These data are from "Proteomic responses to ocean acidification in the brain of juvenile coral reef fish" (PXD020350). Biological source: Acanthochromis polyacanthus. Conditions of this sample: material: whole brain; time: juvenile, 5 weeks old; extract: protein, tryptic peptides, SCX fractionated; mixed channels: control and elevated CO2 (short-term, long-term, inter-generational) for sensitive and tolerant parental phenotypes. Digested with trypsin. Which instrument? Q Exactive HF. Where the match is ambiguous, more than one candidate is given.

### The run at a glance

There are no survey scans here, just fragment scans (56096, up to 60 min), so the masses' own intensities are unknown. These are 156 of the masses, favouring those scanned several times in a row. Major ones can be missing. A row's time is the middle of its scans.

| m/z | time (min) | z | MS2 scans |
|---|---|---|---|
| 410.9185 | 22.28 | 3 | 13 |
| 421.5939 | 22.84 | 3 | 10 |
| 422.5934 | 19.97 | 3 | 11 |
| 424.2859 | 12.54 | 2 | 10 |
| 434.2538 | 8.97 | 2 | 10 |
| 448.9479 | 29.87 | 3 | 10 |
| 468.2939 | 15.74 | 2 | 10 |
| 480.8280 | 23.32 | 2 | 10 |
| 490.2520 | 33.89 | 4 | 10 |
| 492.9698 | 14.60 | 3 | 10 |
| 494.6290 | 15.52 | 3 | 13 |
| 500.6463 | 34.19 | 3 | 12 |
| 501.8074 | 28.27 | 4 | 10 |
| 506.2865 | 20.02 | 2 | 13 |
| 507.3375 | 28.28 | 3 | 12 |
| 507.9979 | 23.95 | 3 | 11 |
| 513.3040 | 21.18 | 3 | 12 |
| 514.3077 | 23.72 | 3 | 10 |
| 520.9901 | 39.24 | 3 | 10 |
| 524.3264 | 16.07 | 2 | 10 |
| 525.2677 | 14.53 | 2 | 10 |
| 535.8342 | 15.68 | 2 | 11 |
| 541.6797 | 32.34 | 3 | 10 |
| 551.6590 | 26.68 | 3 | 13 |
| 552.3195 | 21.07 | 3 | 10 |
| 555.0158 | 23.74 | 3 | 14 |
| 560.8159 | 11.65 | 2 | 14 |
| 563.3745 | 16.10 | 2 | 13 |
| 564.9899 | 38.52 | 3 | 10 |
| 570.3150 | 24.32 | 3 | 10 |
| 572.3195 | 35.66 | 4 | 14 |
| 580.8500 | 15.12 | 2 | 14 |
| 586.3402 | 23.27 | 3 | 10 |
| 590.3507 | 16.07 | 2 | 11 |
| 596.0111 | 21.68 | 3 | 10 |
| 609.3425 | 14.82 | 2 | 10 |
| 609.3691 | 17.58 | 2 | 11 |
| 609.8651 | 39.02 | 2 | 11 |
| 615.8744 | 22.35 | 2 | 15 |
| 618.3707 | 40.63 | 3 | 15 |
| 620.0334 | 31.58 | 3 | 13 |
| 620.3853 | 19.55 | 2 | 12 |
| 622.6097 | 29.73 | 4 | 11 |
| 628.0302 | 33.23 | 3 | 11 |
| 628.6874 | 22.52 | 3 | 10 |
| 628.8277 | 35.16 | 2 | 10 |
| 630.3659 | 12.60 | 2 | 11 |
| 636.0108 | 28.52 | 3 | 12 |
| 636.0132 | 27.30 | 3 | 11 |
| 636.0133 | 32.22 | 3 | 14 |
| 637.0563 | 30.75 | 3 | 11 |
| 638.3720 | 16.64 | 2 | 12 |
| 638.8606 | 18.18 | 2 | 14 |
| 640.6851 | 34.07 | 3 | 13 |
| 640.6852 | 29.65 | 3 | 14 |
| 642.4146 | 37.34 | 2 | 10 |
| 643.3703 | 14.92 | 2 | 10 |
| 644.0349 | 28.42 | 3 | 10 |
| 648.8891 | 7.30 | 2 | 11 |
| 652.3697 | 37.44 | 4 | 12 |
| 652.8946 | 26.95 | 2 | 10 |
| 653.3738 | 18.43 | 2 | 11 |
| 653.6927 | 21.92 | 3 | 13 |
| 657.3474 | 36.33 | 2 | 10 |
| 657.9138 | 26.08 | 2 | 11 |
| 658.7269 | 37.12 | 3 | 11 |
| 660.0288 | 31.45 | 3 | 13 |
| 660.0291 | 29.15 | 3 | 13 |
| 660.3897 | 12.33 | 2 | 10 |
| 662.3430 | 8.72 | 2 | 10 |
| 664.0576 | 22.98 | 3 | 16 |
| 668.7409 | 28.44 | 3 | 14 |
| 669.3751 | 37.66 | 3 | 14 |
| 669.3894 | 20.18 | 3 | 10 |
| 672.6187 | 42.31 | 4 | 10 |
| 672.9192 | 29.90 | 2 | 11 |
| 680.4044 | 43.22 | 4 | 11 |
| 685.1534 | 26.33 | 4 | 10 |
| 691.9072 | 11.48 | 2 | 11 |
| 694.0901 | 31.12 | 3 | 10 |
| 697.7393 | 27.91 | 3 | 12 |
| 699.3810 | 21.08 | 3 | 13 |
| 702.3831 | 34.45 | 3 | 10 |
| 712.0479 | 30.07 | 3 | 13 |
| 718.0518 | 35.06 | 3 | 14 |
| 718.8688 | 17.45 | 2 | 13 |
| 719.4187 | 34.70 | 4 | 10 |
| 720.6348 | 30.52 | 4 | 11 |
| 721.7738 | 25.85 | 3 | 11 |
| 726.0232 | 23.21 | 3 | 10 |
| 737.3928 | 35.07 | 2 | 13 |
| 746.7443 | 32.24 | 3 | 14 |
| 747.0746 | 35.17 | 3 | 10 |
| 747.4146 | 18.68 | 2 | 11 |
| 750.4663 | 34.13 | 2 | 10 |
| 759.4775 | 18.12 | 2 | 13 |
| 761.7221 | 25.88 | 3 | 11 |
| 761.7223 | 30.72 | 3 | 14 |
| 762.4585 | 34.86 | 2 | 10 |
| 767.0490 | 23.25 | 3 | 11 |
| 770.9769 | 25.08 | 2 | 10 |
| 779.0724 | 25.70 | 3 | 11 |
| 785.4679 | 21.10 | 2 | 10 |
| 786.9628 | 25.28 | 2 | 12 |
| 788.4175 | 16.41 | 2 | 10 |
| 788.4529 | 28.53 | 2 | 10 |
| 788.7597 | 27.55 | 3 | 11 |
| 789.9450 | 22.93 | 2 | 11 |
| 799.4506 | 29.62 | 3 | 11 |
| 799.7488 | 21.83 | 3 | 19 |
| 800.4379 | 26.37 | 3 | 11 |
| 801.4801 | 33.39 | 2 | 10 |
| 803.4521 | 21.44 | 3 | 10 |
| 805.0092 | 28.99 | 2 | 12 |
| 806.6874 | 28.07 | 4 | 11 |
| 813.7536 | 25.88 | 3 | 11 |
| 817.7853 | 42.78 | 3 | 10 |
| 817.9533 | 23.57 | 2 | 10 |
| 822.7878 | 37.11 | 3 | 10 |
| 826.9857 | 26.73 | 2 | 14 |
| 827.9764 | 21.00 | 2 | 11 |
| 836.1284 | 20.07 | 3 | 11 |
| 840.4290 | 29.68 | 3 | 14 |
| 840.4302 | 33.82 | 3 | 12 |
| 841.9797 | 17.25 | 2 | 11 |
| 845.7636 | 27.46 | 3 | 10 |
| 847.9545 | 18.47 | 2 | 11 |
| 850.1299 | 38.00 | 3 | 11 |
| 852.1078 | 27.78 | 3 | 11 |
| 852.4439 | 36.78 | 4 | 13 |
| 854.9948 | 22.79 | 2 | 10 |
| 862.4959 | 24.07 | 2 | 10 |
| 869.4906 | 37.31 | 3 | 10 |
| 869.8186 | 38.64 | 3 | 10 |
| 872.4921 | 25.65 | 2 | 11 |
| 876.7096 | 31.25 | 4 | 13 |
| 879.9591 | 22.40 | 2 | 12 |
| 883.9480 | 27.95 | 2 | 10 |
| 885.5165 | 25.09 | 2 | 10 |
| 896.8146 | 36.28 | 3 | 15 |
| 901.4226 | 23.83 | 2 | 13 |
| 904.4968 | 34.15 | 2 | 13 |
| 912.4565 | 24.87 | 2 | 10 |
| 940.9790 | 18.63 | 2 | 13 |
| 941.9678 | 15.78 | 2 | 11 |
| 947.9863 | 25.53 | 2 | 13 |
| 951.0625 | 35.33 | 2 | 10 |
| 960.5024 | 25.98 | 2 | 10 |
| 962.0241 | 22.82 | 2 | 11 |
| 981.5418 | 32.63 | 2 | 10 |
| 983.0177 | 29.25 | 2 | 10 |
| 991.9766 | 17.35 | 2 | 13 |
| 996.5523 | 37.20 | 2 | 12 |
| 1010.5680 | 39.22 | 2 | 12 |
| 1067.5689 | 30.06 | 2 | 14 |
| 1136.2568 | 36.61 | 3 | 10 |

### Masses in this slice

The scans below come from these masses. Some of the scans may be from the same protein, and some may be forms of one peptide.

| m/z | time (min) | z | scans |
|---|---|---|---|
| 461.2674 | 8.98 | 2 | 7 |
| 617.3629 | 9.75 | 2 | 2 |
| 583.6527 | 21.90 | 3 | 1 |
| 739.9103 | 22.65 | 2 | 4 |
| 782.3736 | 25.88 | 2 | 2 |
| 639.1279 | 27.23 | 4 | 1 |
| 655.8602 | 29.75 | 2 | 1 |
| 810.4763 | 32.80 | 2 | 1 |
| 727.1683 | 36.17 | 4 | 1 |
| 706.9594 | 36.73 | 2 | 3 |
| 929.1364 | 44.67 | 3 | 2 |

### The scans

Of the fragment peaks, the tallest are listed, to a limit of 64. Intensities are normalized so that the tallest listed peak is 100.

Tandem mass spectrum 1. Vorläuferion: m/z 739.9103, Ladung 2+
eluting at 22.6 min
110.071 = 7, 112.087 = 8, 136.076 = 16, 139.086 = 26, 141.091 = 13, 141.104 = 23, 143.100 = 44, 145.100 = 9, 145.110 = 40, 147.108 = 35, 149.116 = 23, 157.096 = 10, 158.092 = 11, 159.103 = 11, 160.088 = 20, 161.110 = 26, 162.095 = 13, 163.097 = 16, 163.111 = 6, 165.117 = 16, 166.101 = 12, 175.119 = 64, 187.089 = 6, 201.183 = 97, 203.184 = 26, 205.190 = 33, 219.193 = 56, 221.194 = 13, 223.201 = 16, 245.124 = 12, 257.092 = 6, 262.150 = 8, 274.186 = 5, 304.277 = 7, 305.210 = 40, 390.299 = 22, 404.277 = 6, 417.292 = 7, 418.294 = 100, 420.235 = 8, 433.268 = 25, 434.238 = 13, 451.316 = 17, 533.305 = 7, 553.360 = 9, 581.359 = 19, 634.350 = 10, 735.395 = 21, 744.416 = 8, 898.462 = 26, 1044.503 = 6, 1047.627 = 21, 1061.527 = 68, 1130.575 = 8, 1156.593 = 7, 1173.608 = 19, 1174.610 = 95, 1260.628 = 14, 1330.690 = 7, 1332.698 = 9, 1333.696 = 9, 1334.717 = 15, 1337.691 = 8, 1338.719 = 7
Top hit: [iTRAQ8plex]-LYYTTVTASR (prob. 0.99)
Assigned peaks:
110.071 = 7 ?, 112.087 = 8 R-NH3 immonium, 136.076 = 16 Y immonium, 139.086 = 26 ?, 141.091 = 13 ?, 141.104 = 23 ?, 143.100 = 44 ?, 145.100 = 9 ?, 145.110 = 40 ?, 147.108 = 35 ?, 149.116 = 23 ?, 157.096 = 10 ?, 158.092 = 11 y1-NH3+, 159.103 = 11 ?, 160.088 = 20 ?, 161.110 = 26 ?, 162.095 = 13 ?, 163.097 = 16 ?, 163.111 = 6 ?, 165.117 = 16 ?, 166.101 = 12 ?, 175.119 = 64 y1+, 187.089 = 6 ?, 201.183 = 97 ?, 203.184 = 26 ?, 205.190 = 33 ?, 219.193 = 56 ?, 221.194 = 13 ?, 223.201 = 16 ?, 245.124 = 12 y2-NH3+, 257.092 = 6 ?, 262.150 = 8 y2+, 274.186 = 5 ?, 304.277 = 7 ?, 305.210 = 40 tag ion, 390.299 = 22 a1+, 404.277 = 6 ?, 417.292 = 7 ?, 418.294 = 100 b1+, 420.235 = 8 ?, 433.268 = 25 ?, 434.238 = 13 y4+, 451.316 = 17 ?, 533.305 = 7 y5+, 553.360 = 9 a2+, 581.359 = 19 b2+, 634.350 = 10 y6+, 735.395 = 21 y7+, 744.416 = 8 b3+, 898.462 = 26 y8+, 1044.503 = 6 y9-NH3+, 1047.627 = 21 ?, 1061.527 = 68 y9+, 1130.575 = 8 ?, 1156.593 = 7 ?, 1173.608 = 19 ?, 1174.610 = 95 ?, 1260.628 = 14 ?, 1330.690 = 7 ?, 1332.698 = 9 ?, 1333.696 = 9 ?, 1334.717 = 15 ?, 1337.691 = 8 ?, 1338.719 = 7 ?

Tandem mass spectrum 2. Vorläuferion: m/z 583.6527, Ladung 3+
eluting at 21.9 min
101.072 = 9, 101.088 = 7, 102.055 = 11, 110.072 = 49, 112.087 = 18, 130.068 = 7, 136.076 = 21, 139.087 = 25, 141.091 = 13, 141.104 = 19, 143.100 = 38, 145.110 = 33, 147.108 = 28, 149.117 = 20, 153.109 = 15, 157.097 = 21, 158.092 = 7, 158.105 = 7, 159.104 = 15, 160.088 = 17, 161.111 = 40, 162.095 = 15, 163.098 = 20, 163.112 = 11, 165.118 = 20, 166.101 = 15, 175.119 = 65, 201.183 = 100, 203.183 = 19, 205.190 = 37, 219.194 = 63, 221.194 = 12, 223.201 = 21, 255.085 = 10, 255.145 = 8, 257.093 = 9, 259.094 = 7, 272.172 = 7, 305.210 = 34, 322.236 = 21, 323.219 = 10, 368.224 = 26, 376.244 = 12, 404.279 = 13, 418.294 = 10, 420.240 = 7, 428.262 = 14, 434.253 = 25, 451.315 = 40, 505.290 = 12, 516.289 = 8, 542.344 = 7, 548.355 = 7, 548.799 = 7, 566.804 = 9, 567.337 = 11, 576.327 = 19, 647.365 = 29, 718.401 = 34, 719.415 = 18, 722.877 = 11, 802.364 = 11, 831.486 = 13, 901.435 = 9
Top hit: [iTRAQ8plex]-EAAAALVEEETRR (prob. 0.99)
Assigned peaks:
101.072 = 9 ?, 101.088 = 7 ?, 102.055 = 11 E immonium, 110.072 = 49 ?, 112.087 = 18 R-NH3 immonium, 130.068 = 7 ?, 136.076 = 21 ?, 139.087 = 25 ?, 141.091 = 13 ?, 141.104 = 19 ?, 143.100 = 38 ?, 145.110 = 33 ?, 147.108 = 28 ?, 149.117 = 20 ?, 153.109 = 15 ?, 157.097 = 21 ?, 158.092 = 7 y1-NH3+, 158.105 = 7 ?, 159.104 = 15 ?, 160.088 = 17 ?, 161.111 = 40 ?, 162.095 = 15 ?, 163.098 = 20 ?, 163.112 = 11 ?, 165.118 = 20 ?, 166.101 = 15 ?, 175.119 = 65 y1+, 201.183 = 100 ?, 203.183 = 19 ?, 205.190 = 37 ?, 219.194 = 63 ?, 221.194 = 12 ?, 223.201 = 21 ?, 255.085 = 10 ?, 255.145 = 8 ?, 257.093 = 9 ?, 259.094 = 7 ?, 272.172 = 7 ?, 305.210 = 34 tag ion, 322.236 = 21 ?, 323.219 = 10 ?, 368.224 = 26 ?, 376.244 = 12 ?, 404.279 = 13 ?, 418.294 = 10 ?, 420.240 = 7 ?, 428.262 = 14 ?, 434.253 = 25 b1+, 451.315 = 40 ?, 505.290 = 12 b2+, 516.289 = 8 ?, 542.344 = 7 ?, 548.355 = 7 ?, 548.799 = 7 ?, 566.804 = 9 ?, 567.337 = 11 ?, 576.327 = 19 b3+, 647.365 = 29 b4+, 718.401 = 34 b5+, 719.415 = 18 ?, 722.877 = 11 ?, 802.364 = 11 y6-NH3+, 831.486 = 13 b6+, 901.435 = 9 y7-NH3+

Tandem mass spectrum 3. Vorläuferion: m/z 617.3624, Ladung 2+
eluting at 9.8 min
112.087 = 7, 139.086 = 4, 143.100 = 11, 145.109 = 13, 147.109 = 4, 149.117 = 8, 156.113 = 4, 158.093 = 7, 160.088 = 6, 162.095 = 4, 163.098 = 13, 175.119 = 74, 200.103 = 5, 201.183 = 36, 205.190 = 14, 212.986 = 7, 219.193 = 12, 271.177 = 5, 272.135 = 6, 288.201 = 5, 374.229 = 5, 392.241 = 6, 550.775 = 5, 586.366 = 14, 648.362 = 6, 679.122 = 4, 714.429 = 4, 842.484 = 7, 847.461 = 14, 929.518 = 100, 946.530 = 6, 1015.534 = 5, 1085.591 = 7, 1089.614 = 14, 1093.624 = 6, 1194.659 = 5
Top hit: [iTRAQ8plex]-SQQAQVIR (prob. 0.99)
Assigned peaks:
112.087 = 7 R-NH3 immonium, 139.086 = 4 ?, 143.100 = 11 ?, 145.109 = 13 ?, 147.109 = 4 ?, 149.117 = 8 ?, 156.113 = 4 ?, 158.093 = 7 y1-NH3+, 160.088 = 6 ?, 162.095 = 4 ?, 163.098 = 13 ?, 175.119 = 74 y1+, 200.103 = 5 internal QA, 201.183 = 36 ?, 205.190 = 14 ?, 212.986 = 7 ?, 219.193 = 12 ?, 271.177 = 5 y2-NH3+, 272.135 = 6 ?, 288.201 = 5 y2+, 374.229 = 5 ?, 392.241 = 6 b1+, 550.775 = 5 ?, 586.366 = 14 y5+, 648.362 = 6 b3+, 679.122 = 4 ?, 714.429 = 4 y6+, 842.484 = 7 y7+, 847.461 = 14 b5+, 929.518 = 100 b6-NH3+, 946.530 = 6 b6+, 1015.534 = 5 ?, 1085.591 = 7 ?, 1089.614 = 14 ?, 1093.624 = 6 ?, 1194.659 = 5 ?

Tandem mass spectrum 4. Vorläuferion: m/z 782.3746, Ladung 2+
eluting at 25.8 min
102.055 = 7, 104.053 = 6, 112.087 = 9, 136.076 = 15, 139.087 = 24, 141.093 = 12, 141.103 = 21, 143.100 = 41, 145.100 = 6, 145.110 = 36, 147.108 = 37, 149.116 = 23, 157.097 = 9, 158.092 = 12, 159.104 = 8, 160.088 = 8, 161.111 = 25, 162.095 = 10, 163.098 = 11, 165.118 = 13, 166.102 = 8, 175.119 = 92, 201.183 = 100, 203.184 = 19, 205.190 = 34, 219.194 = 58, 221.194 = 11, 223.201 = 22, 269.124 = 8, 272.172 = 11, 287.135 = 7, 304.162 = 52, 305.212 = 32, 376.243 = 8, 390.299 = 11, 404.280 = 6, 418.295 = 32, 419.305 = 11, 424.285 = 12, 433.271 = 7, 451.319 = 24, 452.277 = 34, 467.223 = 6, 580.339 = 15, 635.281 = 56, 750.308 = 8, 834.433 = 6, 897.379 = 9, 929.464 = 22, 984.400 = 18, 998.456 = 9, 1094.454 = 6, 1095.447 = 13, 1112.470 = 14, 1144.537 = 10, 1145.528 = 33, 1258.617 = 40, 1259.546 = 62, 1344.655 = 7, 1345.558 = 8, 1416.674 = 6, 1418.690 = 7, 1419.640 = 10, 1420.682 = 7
Top hit: [iTRAQ8plex]-FQSFDMAEER (prob. 0.99)
Assigned peaks:
102.055 = 7 E immonium, 104.053 = 6 M immonium, 112.087 = 9 R-NH3 immonium, 136.076 = 15 ?, 139.087 = 24 ?, 141.093 = 12 ?, 141.103 = 21 ?, 143.100 = 41 ?, 145.100 = 6 ?, 145.110 = 36 ?, 147.108 = 37 ?, 149.116 = 23 ?, 157.097 = 9 ?, 158.092 = 12 y1-NH3+, 159.104 = 8 ?, 160.088 = 8 ?, 161.111 = 25 ?, 162.095 = 10 ?, 163.098 = 11 ?, 165.118 = 13 ?, 166.102 = 8 ?, 175.119 = 92 y1+, 201.183 = 100 ?, 203.184 = 19 ?, 205.190 = 34 ?, 219.194 = 58 ?, 221.194 = 11 ?, 223.201 = 22 ?, 269.124 = 8 ?, 272.172 = 11 ?, 287.135 = 7 y2-NH3+, 304.162 = 52 y2+, 305.212 = 32 tag ion, 376.243 = 8 ?, 390.299 = 11 ?, 404.280 = 6 ?, 418.295 = 32 ?, 419.305 = 11 ?, 424.285 = 12 a1+, 433.271 = 7 ?, 451.319 = 24 ?, 452.277 = 34 b1+, 467.223 = 6 ?, 580.339 = 15 b2+, 635.281 = 56 y5+, 750.308 = 8 y6+, 834.433 = 6 ?, 897.379 = 9 y7+, 929.464 = 22 b5+, 984.400 = 18 y8+, 998.456 = 9 ?, 1094.454 = 6 y9-H2O+, 1095.447 = 13 y9-NH3+, 1112.470 = 14 y9+, 1144.537 = 10 ?, 1145.528 = 33 ?, 1258.617 = 40 ?, 1259.546 = 62 ?, 1344.655 = 7 ?, 1345.558 = 8 ?, 1416.674 = 6 ?, 1418.690 = 7 ?, 1419.640 = 10 ?, 1420.682 = 7 ?

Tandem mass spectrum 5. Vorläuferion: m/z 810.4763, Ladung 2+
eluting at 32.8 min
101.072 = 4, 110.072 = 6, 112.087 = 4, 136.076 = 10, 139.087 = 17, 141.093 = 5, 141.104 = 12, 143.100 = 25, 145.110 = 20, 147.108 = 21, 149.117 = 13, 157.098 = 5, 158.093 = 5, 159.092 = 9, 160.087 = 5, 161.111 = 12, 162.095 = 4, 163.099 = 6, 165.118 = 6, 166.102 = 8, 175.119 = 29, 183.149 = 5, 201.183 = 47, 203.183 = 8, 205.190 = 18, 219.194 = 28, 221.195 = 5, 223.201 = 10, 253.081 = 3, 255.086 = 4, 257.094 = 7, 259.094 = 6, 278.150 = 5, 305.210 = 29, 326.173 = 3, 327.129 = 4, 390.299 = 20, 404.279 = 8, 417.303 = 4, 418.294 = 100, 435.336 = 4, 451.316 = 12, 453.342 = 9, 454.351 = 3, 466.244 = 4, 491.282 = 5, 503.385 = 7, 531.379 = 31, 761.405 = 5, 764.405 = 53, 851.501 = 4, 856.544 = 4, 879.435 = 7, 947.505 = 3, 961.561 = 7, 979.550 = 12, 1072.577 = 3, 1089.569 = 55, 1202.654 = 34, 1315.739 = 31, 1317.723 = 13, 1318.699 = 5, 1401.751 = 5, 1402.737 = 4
Top hit: [iTRAQ8plex]-ILPLDGLQAGYR (prob. 0.99)
Assigned peaks:
101.072 = 4 Q immonium, 110.072 = 6 ?, 112.087 = 4 R-NH3 immonium, 136.076 = 10 Y immonium, 139.087 = 17 ?, 141.093 = 5 ?, 141.104 = 12 ?, 143.100 = 25 ?, 145.110 = 20 ?, 147.108 = 21 ?, 149.117 = 13 ?, 157.098 = 5 ?, 158.093 = 5 y1-NH3+, 159.092 = 9 ?, 160.087 = 5 ?, 161.111 = 12 ?, 162.095 = 4 ?, 163.099 = 6 ?, 165.118 = 6 ?, 166.102 = 8 ?, 175.119 = 29 y1+, 183.149 = 5 ?, 201.183 = 47 ?, 203.183 = 8 ?, 205.190 = 18 ?, 219.194 = 28 ?, 221.195 = 5 ?, 223.201 = 10 ?, 253.081 = 3 ?, 255.086 = 4 ?, 257.094 = 7 ?, 259.094 = 6 ?, 278.150 = 5 ?, 305.210 = 29 tag ion, 326.173 = 3 internal PLD, 327.129 = 4 ?, 390.299 = 20 a1+, 404.279 = 8 ?, 417.303 = 4 ?, 418.294 = 100 b1+, 435.336 = 4 ?, 451.316 = 12 ?, 453.342 = 9 ?, 454.351 = 3 ?, 466.244 = 4 y4+, 491.282 = 5 ?, 503.385 = 7 a2+, 531.379 = 31 b2+, 761.405 = 5 ?, 764.405 = 53 y7+, 851.501 = 4 ?, 856.544 = 4 b5+, 879.435 = 7 y8+, 947.505 = 3 ?, 961.561 = 7 ?, 979.550 = 12 ?, 1072.577 = 3 ?, 1089.569 = 55 y10+, 1202.654 = 34 y11+, 1315.739 = 31 ?, 1317.723 = 13 ?, 1318.699 = 5 ?, 1401.751 = 5 ?, 1402.737 = 4 ?

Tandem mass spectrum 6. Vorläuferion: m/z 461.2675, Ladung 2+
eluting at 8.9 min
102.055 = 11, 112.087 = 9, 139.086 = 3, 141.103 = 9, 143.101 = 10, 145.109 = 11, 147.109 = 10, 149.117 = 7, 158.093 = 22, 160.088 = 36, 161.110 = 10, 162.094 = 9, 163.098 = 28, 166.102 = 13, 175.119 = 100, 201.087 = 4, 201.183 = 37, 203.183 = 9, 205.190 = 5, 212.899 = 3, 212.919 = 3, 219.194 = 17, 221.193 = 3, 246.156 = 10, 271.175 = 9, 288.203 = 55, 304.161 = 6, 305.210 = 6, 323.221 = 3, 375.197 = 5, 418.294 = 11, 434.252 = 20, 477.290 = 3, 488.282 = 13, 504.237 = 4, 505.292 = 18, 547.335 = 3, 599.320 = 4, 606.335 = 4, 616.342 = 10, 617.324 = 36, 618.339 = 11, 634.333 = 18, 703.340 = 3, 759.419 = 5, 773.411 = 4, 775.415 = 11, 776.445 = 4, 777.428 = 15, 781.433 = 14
Top hit: not identified

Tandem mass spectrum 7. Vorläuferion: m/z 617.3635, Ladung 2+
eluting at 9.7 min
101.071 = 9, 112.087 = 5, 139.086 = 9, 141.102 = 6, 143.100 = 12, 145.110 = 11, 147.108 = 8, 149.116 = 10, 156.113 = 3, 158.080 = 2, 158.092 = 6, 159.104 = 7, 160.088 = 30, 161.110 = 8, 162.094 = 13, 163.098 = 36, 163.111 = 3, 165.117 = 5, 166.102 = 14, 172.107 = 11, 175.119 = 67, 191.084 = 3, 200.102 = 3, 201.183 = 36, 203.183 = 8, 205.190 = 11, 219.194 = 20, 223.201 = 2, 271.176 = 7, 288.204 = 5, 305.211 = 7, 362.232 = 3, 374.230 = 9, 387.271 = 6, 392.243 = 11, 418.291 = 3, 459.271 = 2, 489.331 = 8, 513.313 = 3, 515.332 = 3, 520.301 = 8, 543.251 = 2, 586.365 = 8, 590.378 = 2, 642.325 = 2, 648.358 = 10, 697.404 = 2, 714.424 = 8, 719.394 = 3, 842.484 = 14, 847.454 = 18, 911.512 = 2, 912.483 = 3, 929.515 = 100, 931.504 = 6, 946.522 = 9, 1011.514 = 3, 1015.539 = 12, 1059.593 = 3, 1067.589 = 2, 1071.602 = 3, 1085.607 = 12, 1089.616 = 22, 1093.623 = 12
The same precursor as scan 3 and at about the same time. Shared peaks include scan 3's b3+, b5+, b6+, y1+, y2+, y5+, y6+ and y7+.
Top hit: [iTRAQ8plex]-SQQAQVIR (prob. 0.99)
Assigned peaks:
101.071 = 9 Q immonium, 112.087 = 5 R-NH3 immonium, 139.086 = 9 ?, 141.102 = 6 ?, 143.100 = 12 ?, 145.110 = 11 ?, 147.108 = 8 ?, 149.116 = 10 ?, 156.113 = 3 ?, 158.080 = 2 ?, 158.092 = 6 y1-NH3+, 159.104 = 7 ?, 160.088 = 30 ?, 161.110 = 8 ?, 162.094 = 13 ?, 163.098 = 36 ?, 163.111 = 3 ?, 165.117 = 5 ?, 166.102 = 14 ?, 172.107 = 11 internal QA-CO, 175.119 = 67 y1+, 191.084 = 3 ?, 200.102 = 3 internal QA, 201.183 = 36 ?, 203.183 = 8 ?, 205.190 = 11 ?, 219.194 = 20 ?, 223.201 = 2 ?, 271.176 = 7 y2-NH3+, 288.204 = 5 y2+, 305.211 = 7 tag ion, 362.232 = 3 ?, 374.230 = 9 ?, 387.271 = 6 y3+, 392.243 = 11 b1+, 418.291 = 3 ?, 459.271 = 2 ?, 489.331 = 8 ?, 513.313 = 3 ?, 515.332 = 3 y4+, 520.301 = 8 b2+, 543.251 = 2 ?, 586.365 = 8 y5+, 590.378 = 2 ?, 642.325 = 2 ?, 648.358 = 10 b3+, 697.404 = 2 y6-NH3+, 714.424 = 8 y6+, 719.394 = 3 b4+, 842.484 = 14 y7+, 847.454 = 18 b5+, 911.512 = 2 ?, 912.483 = 3 ?, 929.515 = 100 ?, 931.504 = 6 ?, 946.522 = 9 b6+, 1011.514 = 3 ?, 1015.539 = 12 ?, 1059.593 = 3 ?, 1067.589 = 2 ?, 1071.602 = 3 ?, 1085.607 = 12 ?, 1089.616 = 22 ?, 1093.623 = 12 ?

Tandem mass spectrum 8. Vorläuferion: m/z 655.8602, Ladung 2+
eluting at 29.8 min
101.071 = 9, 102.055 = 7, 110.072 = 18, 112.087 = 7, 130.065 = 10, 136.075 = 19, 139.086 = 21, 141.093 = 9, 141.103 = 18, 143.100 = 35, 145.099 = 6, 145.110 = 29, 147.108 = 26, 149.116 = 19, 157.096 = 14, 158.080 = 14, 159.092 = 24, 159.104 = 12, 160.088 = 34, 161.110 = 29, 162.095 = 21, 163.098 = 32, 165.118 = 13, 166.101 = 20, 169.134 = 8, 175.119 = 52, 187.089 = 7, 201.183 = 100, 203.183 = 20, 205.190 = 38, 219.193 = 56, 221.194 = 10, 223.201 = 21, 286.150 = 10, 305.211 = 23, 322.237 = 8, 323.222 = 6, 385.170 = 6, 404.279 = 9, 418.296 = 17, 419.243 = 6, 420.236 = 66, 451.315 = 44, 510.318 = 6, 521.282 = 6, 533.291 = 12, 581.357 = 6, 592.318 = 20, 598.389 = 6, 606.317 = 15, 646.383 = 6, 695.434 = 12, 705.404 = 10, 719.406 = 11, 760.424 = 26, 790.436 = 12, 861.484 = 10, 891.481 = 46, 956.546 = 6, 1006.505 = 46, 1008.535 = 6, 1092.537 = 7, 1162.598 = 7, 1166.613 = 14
Top hit: [iTRAQ8plex]-DWIAAFQR (prob. 0.99)
Assigned peaks:
101.071 = 9 Q immonium, 102.055 = 7 ?, 110.072 = 18 ?, 112.087 = 7 R-NH3 immonium, 130.065 = 10 ?, 136.075 = 19 ?, 139.086 = 21 ?, 141.093 = 9 ?, 141.103 = 18 ?, 143.100 = 35 ?, 145.099 = 6 ?, 145.110 = 29 ?, 147.108 = 26 ?, 149.116 = 19 ?, 157.096 = 14 ?, 158.080 = 14 ?, 159.092 = 24 W immonium, 159.104 = 12 ?, 160.088 = 34 ?, 161.110 = 29 ?, 162.095 = 21 ?, 163.098 = 32 ?, 165.118 = 13 ?, 166.101 = 20 ?, 169.134 = 8 ?, 175.119 = 52 y1+, 187.089 = 7 ?, 201.183 = 100 ?, 203.183 = 20 ?, 205.190 = 38 ?, 219.193 = 56 ?, 221.194 = 10 ?, 223.201 = 21 ?, 286.150 = 10 y2-NH3+, 305.211 = 23 tag ion, 322.237 = 8 ?, 323.222 = 6 ?, 385.170 = 6 ?, 404.279 = 9 ?, 418.296 = 17 ?, 419.243 = 6 ?, 420.236 = 66 b1+, 451.315 = 44 ?, 510.318 = 6 ?, 521.282 = 6 y4+, 533.291 = 12 ?, 581.357 = 6 ?, 592.318 = 20 y5+, 598.389 = 6 ?, 606.317 = 15 b2+, 646.383 = 6 ?, 695.434 = 12 ?, 705.404 = 10 y6+, 719.406 = 11 b3+, 760.424 = 26 ?, 790.436 = 12 b4+, 861.484 = 10 b5+, 891.481 = 46 y7+, 956.546 = 6 ?, 1006.505 = 46 ?, 1008.535 = 6 b6+, 1092.537 = 7 ?, 1162.598 = 7 ?, 1166.613 = 14 ?
Probably co-isolated: [iTRAQ8plex]-NNLNPVWEPFK[iTRAQ8plex] (3+, m/z 656.04): y1+ 451.315, y2+ 598.389, b3+ 646.383, y3+ 695.434, b4+ 760.424, b6+ 956.546

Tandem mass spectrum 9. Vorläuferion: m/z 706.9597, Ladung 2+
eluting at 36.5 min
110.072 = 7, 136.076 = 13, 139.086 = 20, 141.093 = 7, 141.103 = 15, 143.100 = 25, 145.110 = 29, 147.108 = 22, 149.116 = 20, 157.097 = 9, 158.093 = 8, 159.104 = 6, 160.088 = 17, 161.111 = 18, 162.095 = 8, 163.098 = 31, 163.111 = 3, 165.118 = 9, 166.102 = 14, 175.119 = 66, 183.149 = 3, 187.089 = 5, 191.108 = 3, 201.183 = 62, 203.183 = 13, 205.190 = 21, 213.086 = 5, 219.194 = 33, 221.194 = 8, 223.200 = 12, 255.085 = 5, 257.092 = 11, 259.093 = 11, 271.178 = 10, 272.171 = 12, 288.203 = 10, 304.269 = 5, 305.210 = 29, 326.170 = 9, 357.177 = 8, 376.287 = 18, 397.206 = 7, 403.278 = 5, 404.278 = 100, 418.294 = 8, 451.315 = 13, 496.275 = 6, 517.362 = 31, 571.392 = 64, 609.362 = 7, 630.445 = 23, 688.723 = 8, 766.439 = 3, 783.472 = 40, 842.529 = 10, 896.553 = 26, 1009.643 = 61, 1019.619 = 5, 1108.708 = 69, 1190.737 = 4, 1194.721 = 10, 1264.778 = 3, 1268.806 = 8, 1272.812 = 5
Top hit: [iTRAQ8plex]-VILPDLAVLR (prob. 0.99)
Assigned peaks:
110.072 = 7 ?, 136.076 = 13 ?, 139.086 = 20 ?, 141.093 = 7 ?, 141.103 = 15 ?, 143.100 = 25 ?, 145.110 = 29 ?, 147.108 = 22 ?, 149.116 = 20 ?, 157.097 = 9 ?, 158.093 = 8 y1-NH3+, 159.104 = 6 ?, 160.088 = 17 ?, 161.111 = 18 ?, 162.095 = 8 ?, 163.098 = 31 ?, 163.111 = 3 ?, 165.118 = 9 ?, 166.102 = 14 ?, 175.119 = 66 y1+, 183.149 = 3 ?, 187.089 = 5 ?, 191.108 = 3 ?, 201.183 = 62 ?, 203.183 = 13 ?, 205.190 = 21 ?, 213.086 = 5 internal PD, 219.194 = 33 ?, 221.194 = 8 ?, 223.200 = 12 ?, 255.085 = 5 ?, 257.092 = 11 ?, 259.093 = 11 ?, 271.178 = 10 y2-NH3+, 272.171 = 12 ?, 288.203 = 10 y2+, 304.269 = 5 ?, 305.210 = 29 tag ion, 326.170 = 9 internal LPD, 357.177 = 8 ?, 376.287 = 18 a1+, 397.206 = 7 internal PDLA, 403.278 = 5 ?, 404.278 = 100 b1+, 418.294 = 8 ?, 451.315 = 13 ?, 496.275 = 6 internal PDLAV, 517.362 = 31 b2+, 571.392 = 64 y5+, 609.362 = 7 internal PDLAVL, 630.445 = 23 b3+, 688.723 = 8 ?, 766.439 = 3 y7-NH3+, 783.472 = 40 y7+, 842.529 = 10 b5+, 896.553 = 26 y8+, 1009.643 = 61 y9+, 1019.619 = 5 ?, 1108.708 = 69 ?, 1190.737 = 4 ?, 1194.721 = 10 ?, 1264.778 = 3 ?, 1268.806 = 8 ?, 1272.812 = 5 ?

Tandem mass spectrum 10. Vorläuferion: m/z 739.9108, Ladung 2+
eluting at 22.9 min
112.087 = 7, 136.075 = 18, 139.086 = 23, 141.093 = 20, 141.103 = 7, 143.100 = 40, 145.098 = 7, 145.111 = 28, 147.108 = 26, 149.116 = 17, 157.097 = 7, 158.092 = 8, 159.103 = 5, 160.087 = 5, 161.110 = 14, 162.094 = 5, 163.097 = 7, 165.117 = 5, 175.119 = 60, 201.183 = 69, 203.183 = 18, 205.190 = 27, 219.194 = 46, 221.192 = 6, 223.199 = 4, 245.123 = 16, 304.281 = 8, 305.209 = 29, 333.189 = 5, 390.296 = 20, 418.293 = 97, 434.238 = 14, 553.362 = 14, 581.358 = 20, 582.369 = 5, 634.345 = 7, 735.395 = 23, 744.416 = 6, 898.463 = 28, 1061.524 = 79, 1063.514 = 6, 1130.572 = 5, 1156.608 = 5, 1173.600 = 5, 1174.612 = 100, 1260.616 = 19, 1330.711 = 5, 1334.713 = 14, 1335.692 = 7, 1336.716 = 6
The same precursor as scan 1 and at about the same time. The peaks in common include that scan's b2+, b3+, y1+, y4+, y6+, y7+, y8+ and y9+.
Top hit: [iTRAQ8plex]-LYYTTVTASR (prob. 0.99)
Assigned peaks:
112.087 = 7 R-NH3 immonium, 136.075 = 18 Y immonium, 139.086 = 23 ?, 141.093 = 20 ?, 141.103 = 7 ?, 143.100 = 40 ?, 145.098 = 7 ?, 145.111 = 28 ?, 147.108 = 26 ?, 149.116 = 17 ?, 157.097 = 7 ?, 158.092 = 8 y1-NH3+, 159.103 = 5 ?, 160.087 = 5 ?, 161.110 = 14 ?, 162.094 = 5 ?, 163.097 = 7 ?, 165.117 = 5 ?, 175.119 = 60 y1+, 201.183 = 69 ?, 203.183 = 18 ?, 205.190 = 27 ?, 219.194 = 46 ?, 221.192 = 6 ?, 223.199 = 4 ?, 245.123 = 16 y2-NH3+, 304.281 = 8 ?, 305.209 = 29 ?, 333.189 = 5 y3+, 390.296 = 20 a1+, 418.293 = 97 b1+, 434.238 = 14 y4+, 553.362 = 14 a2+, 581.358 = 20 b2+, 582.369 = 5 ?, 634.345 = 7 y6+, 735.395 = 23 y7+, 744.416 = 6 b3+, 898.463 = 28 y8+, 1061.524 = 79 y9+, 1063.514 = 6 ?, 1130.572 = 5 ?, 1156.608 = 5 ?, 1173.600 = 5 ?, 1174.612 = 100 ?, 1260.616 = 19 ?, 1330.711 = 5 ?, 1334.713 = 14 ?, 1335.692 = 7 ?, 1336.716 = 6 ?

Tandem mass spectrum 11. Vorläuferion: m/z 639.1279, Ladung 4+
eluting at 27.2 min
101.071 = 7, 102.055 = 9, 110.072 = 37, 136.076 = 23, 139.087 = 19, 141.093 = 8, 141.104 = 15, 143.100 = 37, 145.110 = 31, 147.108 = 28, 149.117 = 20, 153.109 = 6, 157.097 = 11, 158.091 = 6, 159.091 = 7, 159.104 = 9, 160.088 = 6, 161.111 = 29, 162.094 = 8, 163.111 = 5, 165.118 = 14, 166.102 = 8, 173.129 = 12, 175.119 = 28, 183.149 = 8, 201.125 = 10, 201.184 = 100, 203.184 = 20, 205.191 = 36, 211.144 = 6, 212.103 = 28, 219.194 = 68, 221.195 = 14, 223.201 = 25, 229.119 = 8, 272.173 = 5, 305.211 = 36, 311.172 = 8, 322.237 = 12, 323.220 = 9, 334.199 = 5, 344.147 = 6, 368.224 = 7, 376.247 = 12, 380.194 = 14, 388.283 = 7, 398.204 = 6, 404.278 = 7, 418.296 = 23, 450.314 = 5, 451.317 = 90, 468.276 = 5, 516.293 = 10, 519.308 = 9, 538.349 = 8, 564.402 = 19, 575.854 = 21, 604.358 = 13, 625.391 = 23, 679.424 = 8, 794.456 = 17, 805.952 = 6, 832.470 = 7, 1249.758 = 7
Top hit: [iTRAQ8plex]-K[iTRAQ8plex]DNALVPNVSIDDLK[iTRAQ8plex] (prob. 0.99)
Assigned peaks:
101.071 = 7 ?, 102.055 = 9 ?, 110.072 = 37 ?, 136.076 = 23 ?, 139.087 = 19 ?, 141.093 = 8 ?, 141.104 = 15 ?, 143.100 = 37 ?, 145.110 = 31 ?, 147.108 = 28 ?, 149.117 = 20 ?, 153.109 = 6 ?, 157.097 = 11 ?, 158.091 = 6 ?, 159.091 = 7 ?, 159.104 = 9 ?, 160.088 = 6 ?, 161.111 = 29 ?, 162.094 = 8 ?, 163.111 = 5 ?, 165.118 = 14 ?, 166.102 = 8 ?, 173.129 = 12 ?, 175.119 = 28 ?, 183.149 = 8 ?, 201.125 = 10 ?, 201.184 = 100 ?, 203.184 = 20 ?, 205.191 = 36 ?, 211.144 = 6 ?, 212.103 = 28 ?, 219.194 = 68 ?, 221.195 = 14 ?, 223.201 = 25 ?, 229.119 = 8 ?, 272.173 = 5 ?, 305.211 = 36 tag ion, 311.172 = 8 ?, 322.237 = 12 ?, 323.220 = 9 ?, 334.199 = 5 ?, 344.147 = 6 ?, 368.224 = 7 ?, 376.247 = 12 ?, 380.194 = 14 ?, 388.283 = 7 ?, 398.204 = 6 ?, 404.278 = 7 ?, 418.296 = 23 ?, 450.314 = 5 ?, 451.317 = 90 y1+, 468.276 = 5 ?, 516.293 = 10 ?, 519.308 = 9 b4++, 538.349 = 8 ?, 564.402 = 19 y2+, 575.854 = 21 b5++, 604.358 = 13 ?, 625.391 = 23 b6++, 679.424 = 8 y3+, 794.456 = 17 y4+, 805.952 = 6 ?, 832.470 = 7 ?, 1249.758 = 7 b6+

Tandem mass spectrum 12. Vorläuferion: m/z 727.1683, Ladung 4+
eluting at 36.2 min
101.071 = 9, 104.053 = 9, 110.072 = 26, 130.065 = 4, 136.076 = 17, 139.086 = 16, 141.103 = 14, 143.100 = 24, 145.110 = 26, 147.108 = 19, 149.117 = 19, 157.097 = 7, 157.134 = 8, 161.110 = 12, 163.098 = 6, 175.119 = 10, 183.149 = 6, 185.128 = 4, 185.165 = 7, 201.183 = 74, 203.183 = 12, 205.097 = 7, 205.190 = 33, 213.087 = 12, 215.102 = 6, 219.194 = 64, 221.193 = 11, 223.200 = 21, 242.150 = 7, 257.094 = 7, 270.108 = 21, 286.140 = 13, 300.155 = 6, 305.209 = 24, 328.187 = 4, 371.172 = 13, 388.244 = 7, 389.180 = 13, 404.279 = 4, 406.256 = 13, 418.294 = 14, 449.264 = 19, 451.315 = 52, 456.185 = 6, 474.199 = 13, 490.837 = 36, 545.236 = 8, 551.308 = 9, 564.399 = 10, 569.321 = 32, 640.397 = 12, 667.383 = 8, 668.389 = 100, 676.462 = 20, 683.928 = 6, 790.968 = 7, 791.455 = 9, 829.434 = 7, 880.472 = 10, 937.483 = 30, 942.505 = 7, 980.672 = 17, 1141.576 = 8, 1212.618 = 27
Top hit: [iTRAQ8plex]-TYVPDGFGAIVDALSDPK[iTRAQ8plex]K[iTRAQ8plex] (prob. 0.99)
Assigned peaks:
101.071 = 9 ?, 104.053 = 9 ?, 110.072 = 26 ?, 130.065 = 4 ?, 136.076 = 17 Y immonium, 139.086 = 16 ?, 141.103 = 14 ?, 143.100 = 24 ?, 145.110 = 26 ?, 147.108 = 19 ?, 149.117 = 19 ?, 157.097 = 7 ?, 157.134 = 8 ?, 161.110 = 12 ?, 163.098 = 6 ?, 175.119 = 10 ?, 183.149 = 6 ?, 185.128 = 4 ?, 185.165 = 7 ?, 201.183 = 74 ?, 203.183 = 12 ?, 205.097 = 7 ?, 205.190 = 33 ?, 213.087 = 12 ?, 215.102 = 6 ?, 219.194 = 64 ?, 221.193 = 11 ?, 223.200 = 21 ?, 242.150 = 7 internal GAI, 257.094 = 7 ?, 270.108 = 21 internal PDG, 286.140 = 13 internal VDA, 300.155 = 6 internal DAL, 305.209 = 24 tag ion, 328.187 = 4 internal IVD, 371.172 = 13 ?, 388.244 = 7 ?, 389.180 = 13 ?, 404.279 = 4 ?, 406.256 = 13 b1+, 418.294 = 14 ?, 449.264 = 19 ?, 451.315 = 52 y1+, 456.185 = 6 ?, 474.199 = 13 internal PDGFG, 490.837 = 36 y3++, 545.236 = 8 internal PDGFGA, 551.308 = 9 b2-H2O+, 564.399 = 10 ?, 569.321 = 32 b2+, 640.397 = 12 a3+, 667.383 = 8 ?, 668.389 = 100 b3+, 676.462 = 20 ?, 683.928 = 6 y7++, 790.968 = 7 y9++, 791.455 = 9 ?, 829.434 = 7 ?, 880.472 = 10 b5+, 937.483 = 30 b6+, 942.505 = 7 ?, 980.672 = 17 y3+, 1141.576 = 8 b8+, 1212.618 = 27 b9+

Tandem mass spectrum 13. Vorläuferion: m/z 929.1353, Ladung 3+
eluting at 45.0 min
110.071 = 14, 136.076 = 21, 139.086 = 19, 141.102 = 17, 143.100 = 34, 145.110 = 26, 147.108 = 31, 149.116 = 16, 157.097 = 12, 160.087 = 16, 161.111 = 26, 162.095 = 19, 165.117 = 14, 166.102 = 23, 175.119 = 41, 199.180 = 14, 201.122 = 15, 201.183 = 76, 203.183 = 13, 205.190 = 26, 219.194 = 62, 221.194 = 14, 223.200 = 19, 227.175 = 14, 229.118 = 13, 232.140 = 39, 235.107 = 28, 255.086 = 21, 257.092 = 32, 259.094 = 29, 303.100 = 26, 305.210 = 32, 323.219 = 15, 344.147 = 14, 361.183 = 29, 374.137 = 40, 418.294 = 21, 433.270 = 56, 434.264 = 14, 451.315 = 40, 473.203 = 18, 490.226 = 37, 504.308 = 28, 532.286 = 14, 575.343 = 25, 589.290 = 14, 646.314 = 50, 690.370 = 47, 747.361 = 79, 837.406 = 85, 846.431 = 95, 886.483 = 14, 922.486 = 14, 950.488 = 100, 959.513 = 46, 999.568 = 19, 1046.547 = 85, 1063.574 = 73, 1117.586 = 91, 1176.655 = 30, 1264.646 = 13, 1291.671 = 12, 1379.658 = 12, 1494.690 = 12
Top hit: no reliable match

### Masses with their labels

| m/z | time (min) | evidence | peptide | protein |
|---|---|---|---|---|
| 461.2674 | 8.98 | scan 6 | not assigned | - |
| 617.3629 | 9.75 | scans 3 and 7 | [iTRAQ8plex]-SQQAQVIR | SH3 domain-binding glutamic acid-rich-like protein 3 (A0A3Q1ESK7) |
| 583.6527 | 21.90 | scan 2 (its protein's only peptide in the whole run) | [iTRAQ8plex]-EAAAALVEEETRR | Pre-mRNA-splicing factor SPF27 (A0A3Q1EH09) (rests on one peptide) |
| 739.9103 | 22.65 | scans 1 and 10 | [iTRAQ8plex]-LYYTTVTASR | SH3 domain-binding glutamic acid-rich-like protein 3 (A0A3Q1ESK7) |
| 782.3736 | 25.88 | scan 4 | [iTRAQ8plex]-FQSFDMAEER | 1-phosphatidylinositol 4,5-bisphosphate phosphodiesterase (A0A3Q1FEM6) |
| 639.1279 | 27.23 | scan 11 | [iTRAQ8plex]-K[iTRAQ8plex]DNALVPNVSIDDLK[iTRAQ8plex] | 1-phosphatidylinositol 4,5-bisphosphate phosphodiesterase (A0A3Q1FEM6) |
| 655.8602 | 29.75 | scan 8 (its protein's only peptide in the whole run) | [iTRAQ8plex]-DWIAAFQR | ArfGAP with dual PH domains 1 (A0A3Q1F7N4) (rests on one peptide) |
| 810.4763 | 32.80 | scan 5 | [iTRAQ8plex]-ILPLDGLQAGYR | 1-phosphatidylinositol 4,5-bisphosphate phosphodiesterase (A0A3Q1FEM6) |
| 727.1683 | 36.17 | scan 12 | [iTRAQ8plex]-TYVPDGFGAIVDALSDPK[iTRAQ8plex]K[iTRAQ8plex] | 1-phosphatidylinositol 4,5-bisphosphate phosphodiesterase (A0A3Q1FEM6) |
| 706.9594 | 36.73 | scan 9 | [iTRAQ8plex]-VILPDLAVLR | 1-phosphatidylinositol 4,5-bisphosphate phosphodiesterase (A0A3Q1FEM6) |
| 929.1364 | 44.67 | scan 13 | not assigned | - |

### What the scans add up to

- Scans 1, 3, 7 and 10: 2 peptides of SH3 domain-binding glutamic acid-rich-like protein 3 (A0A3Q1ESK7). These scans cover residues 5-14 and 18-25 of its 92 residues.
- Scans 4, 5, 9, 11 and 12: 5 peptides of 1-phosphatidylinositol 4,5-bisphosphate phosphodiesterase (A0A3Q1FEM6). These scans cover residues 626-635, 811-820, 835-846, 871-889 and 960-974 of its 1241 residues.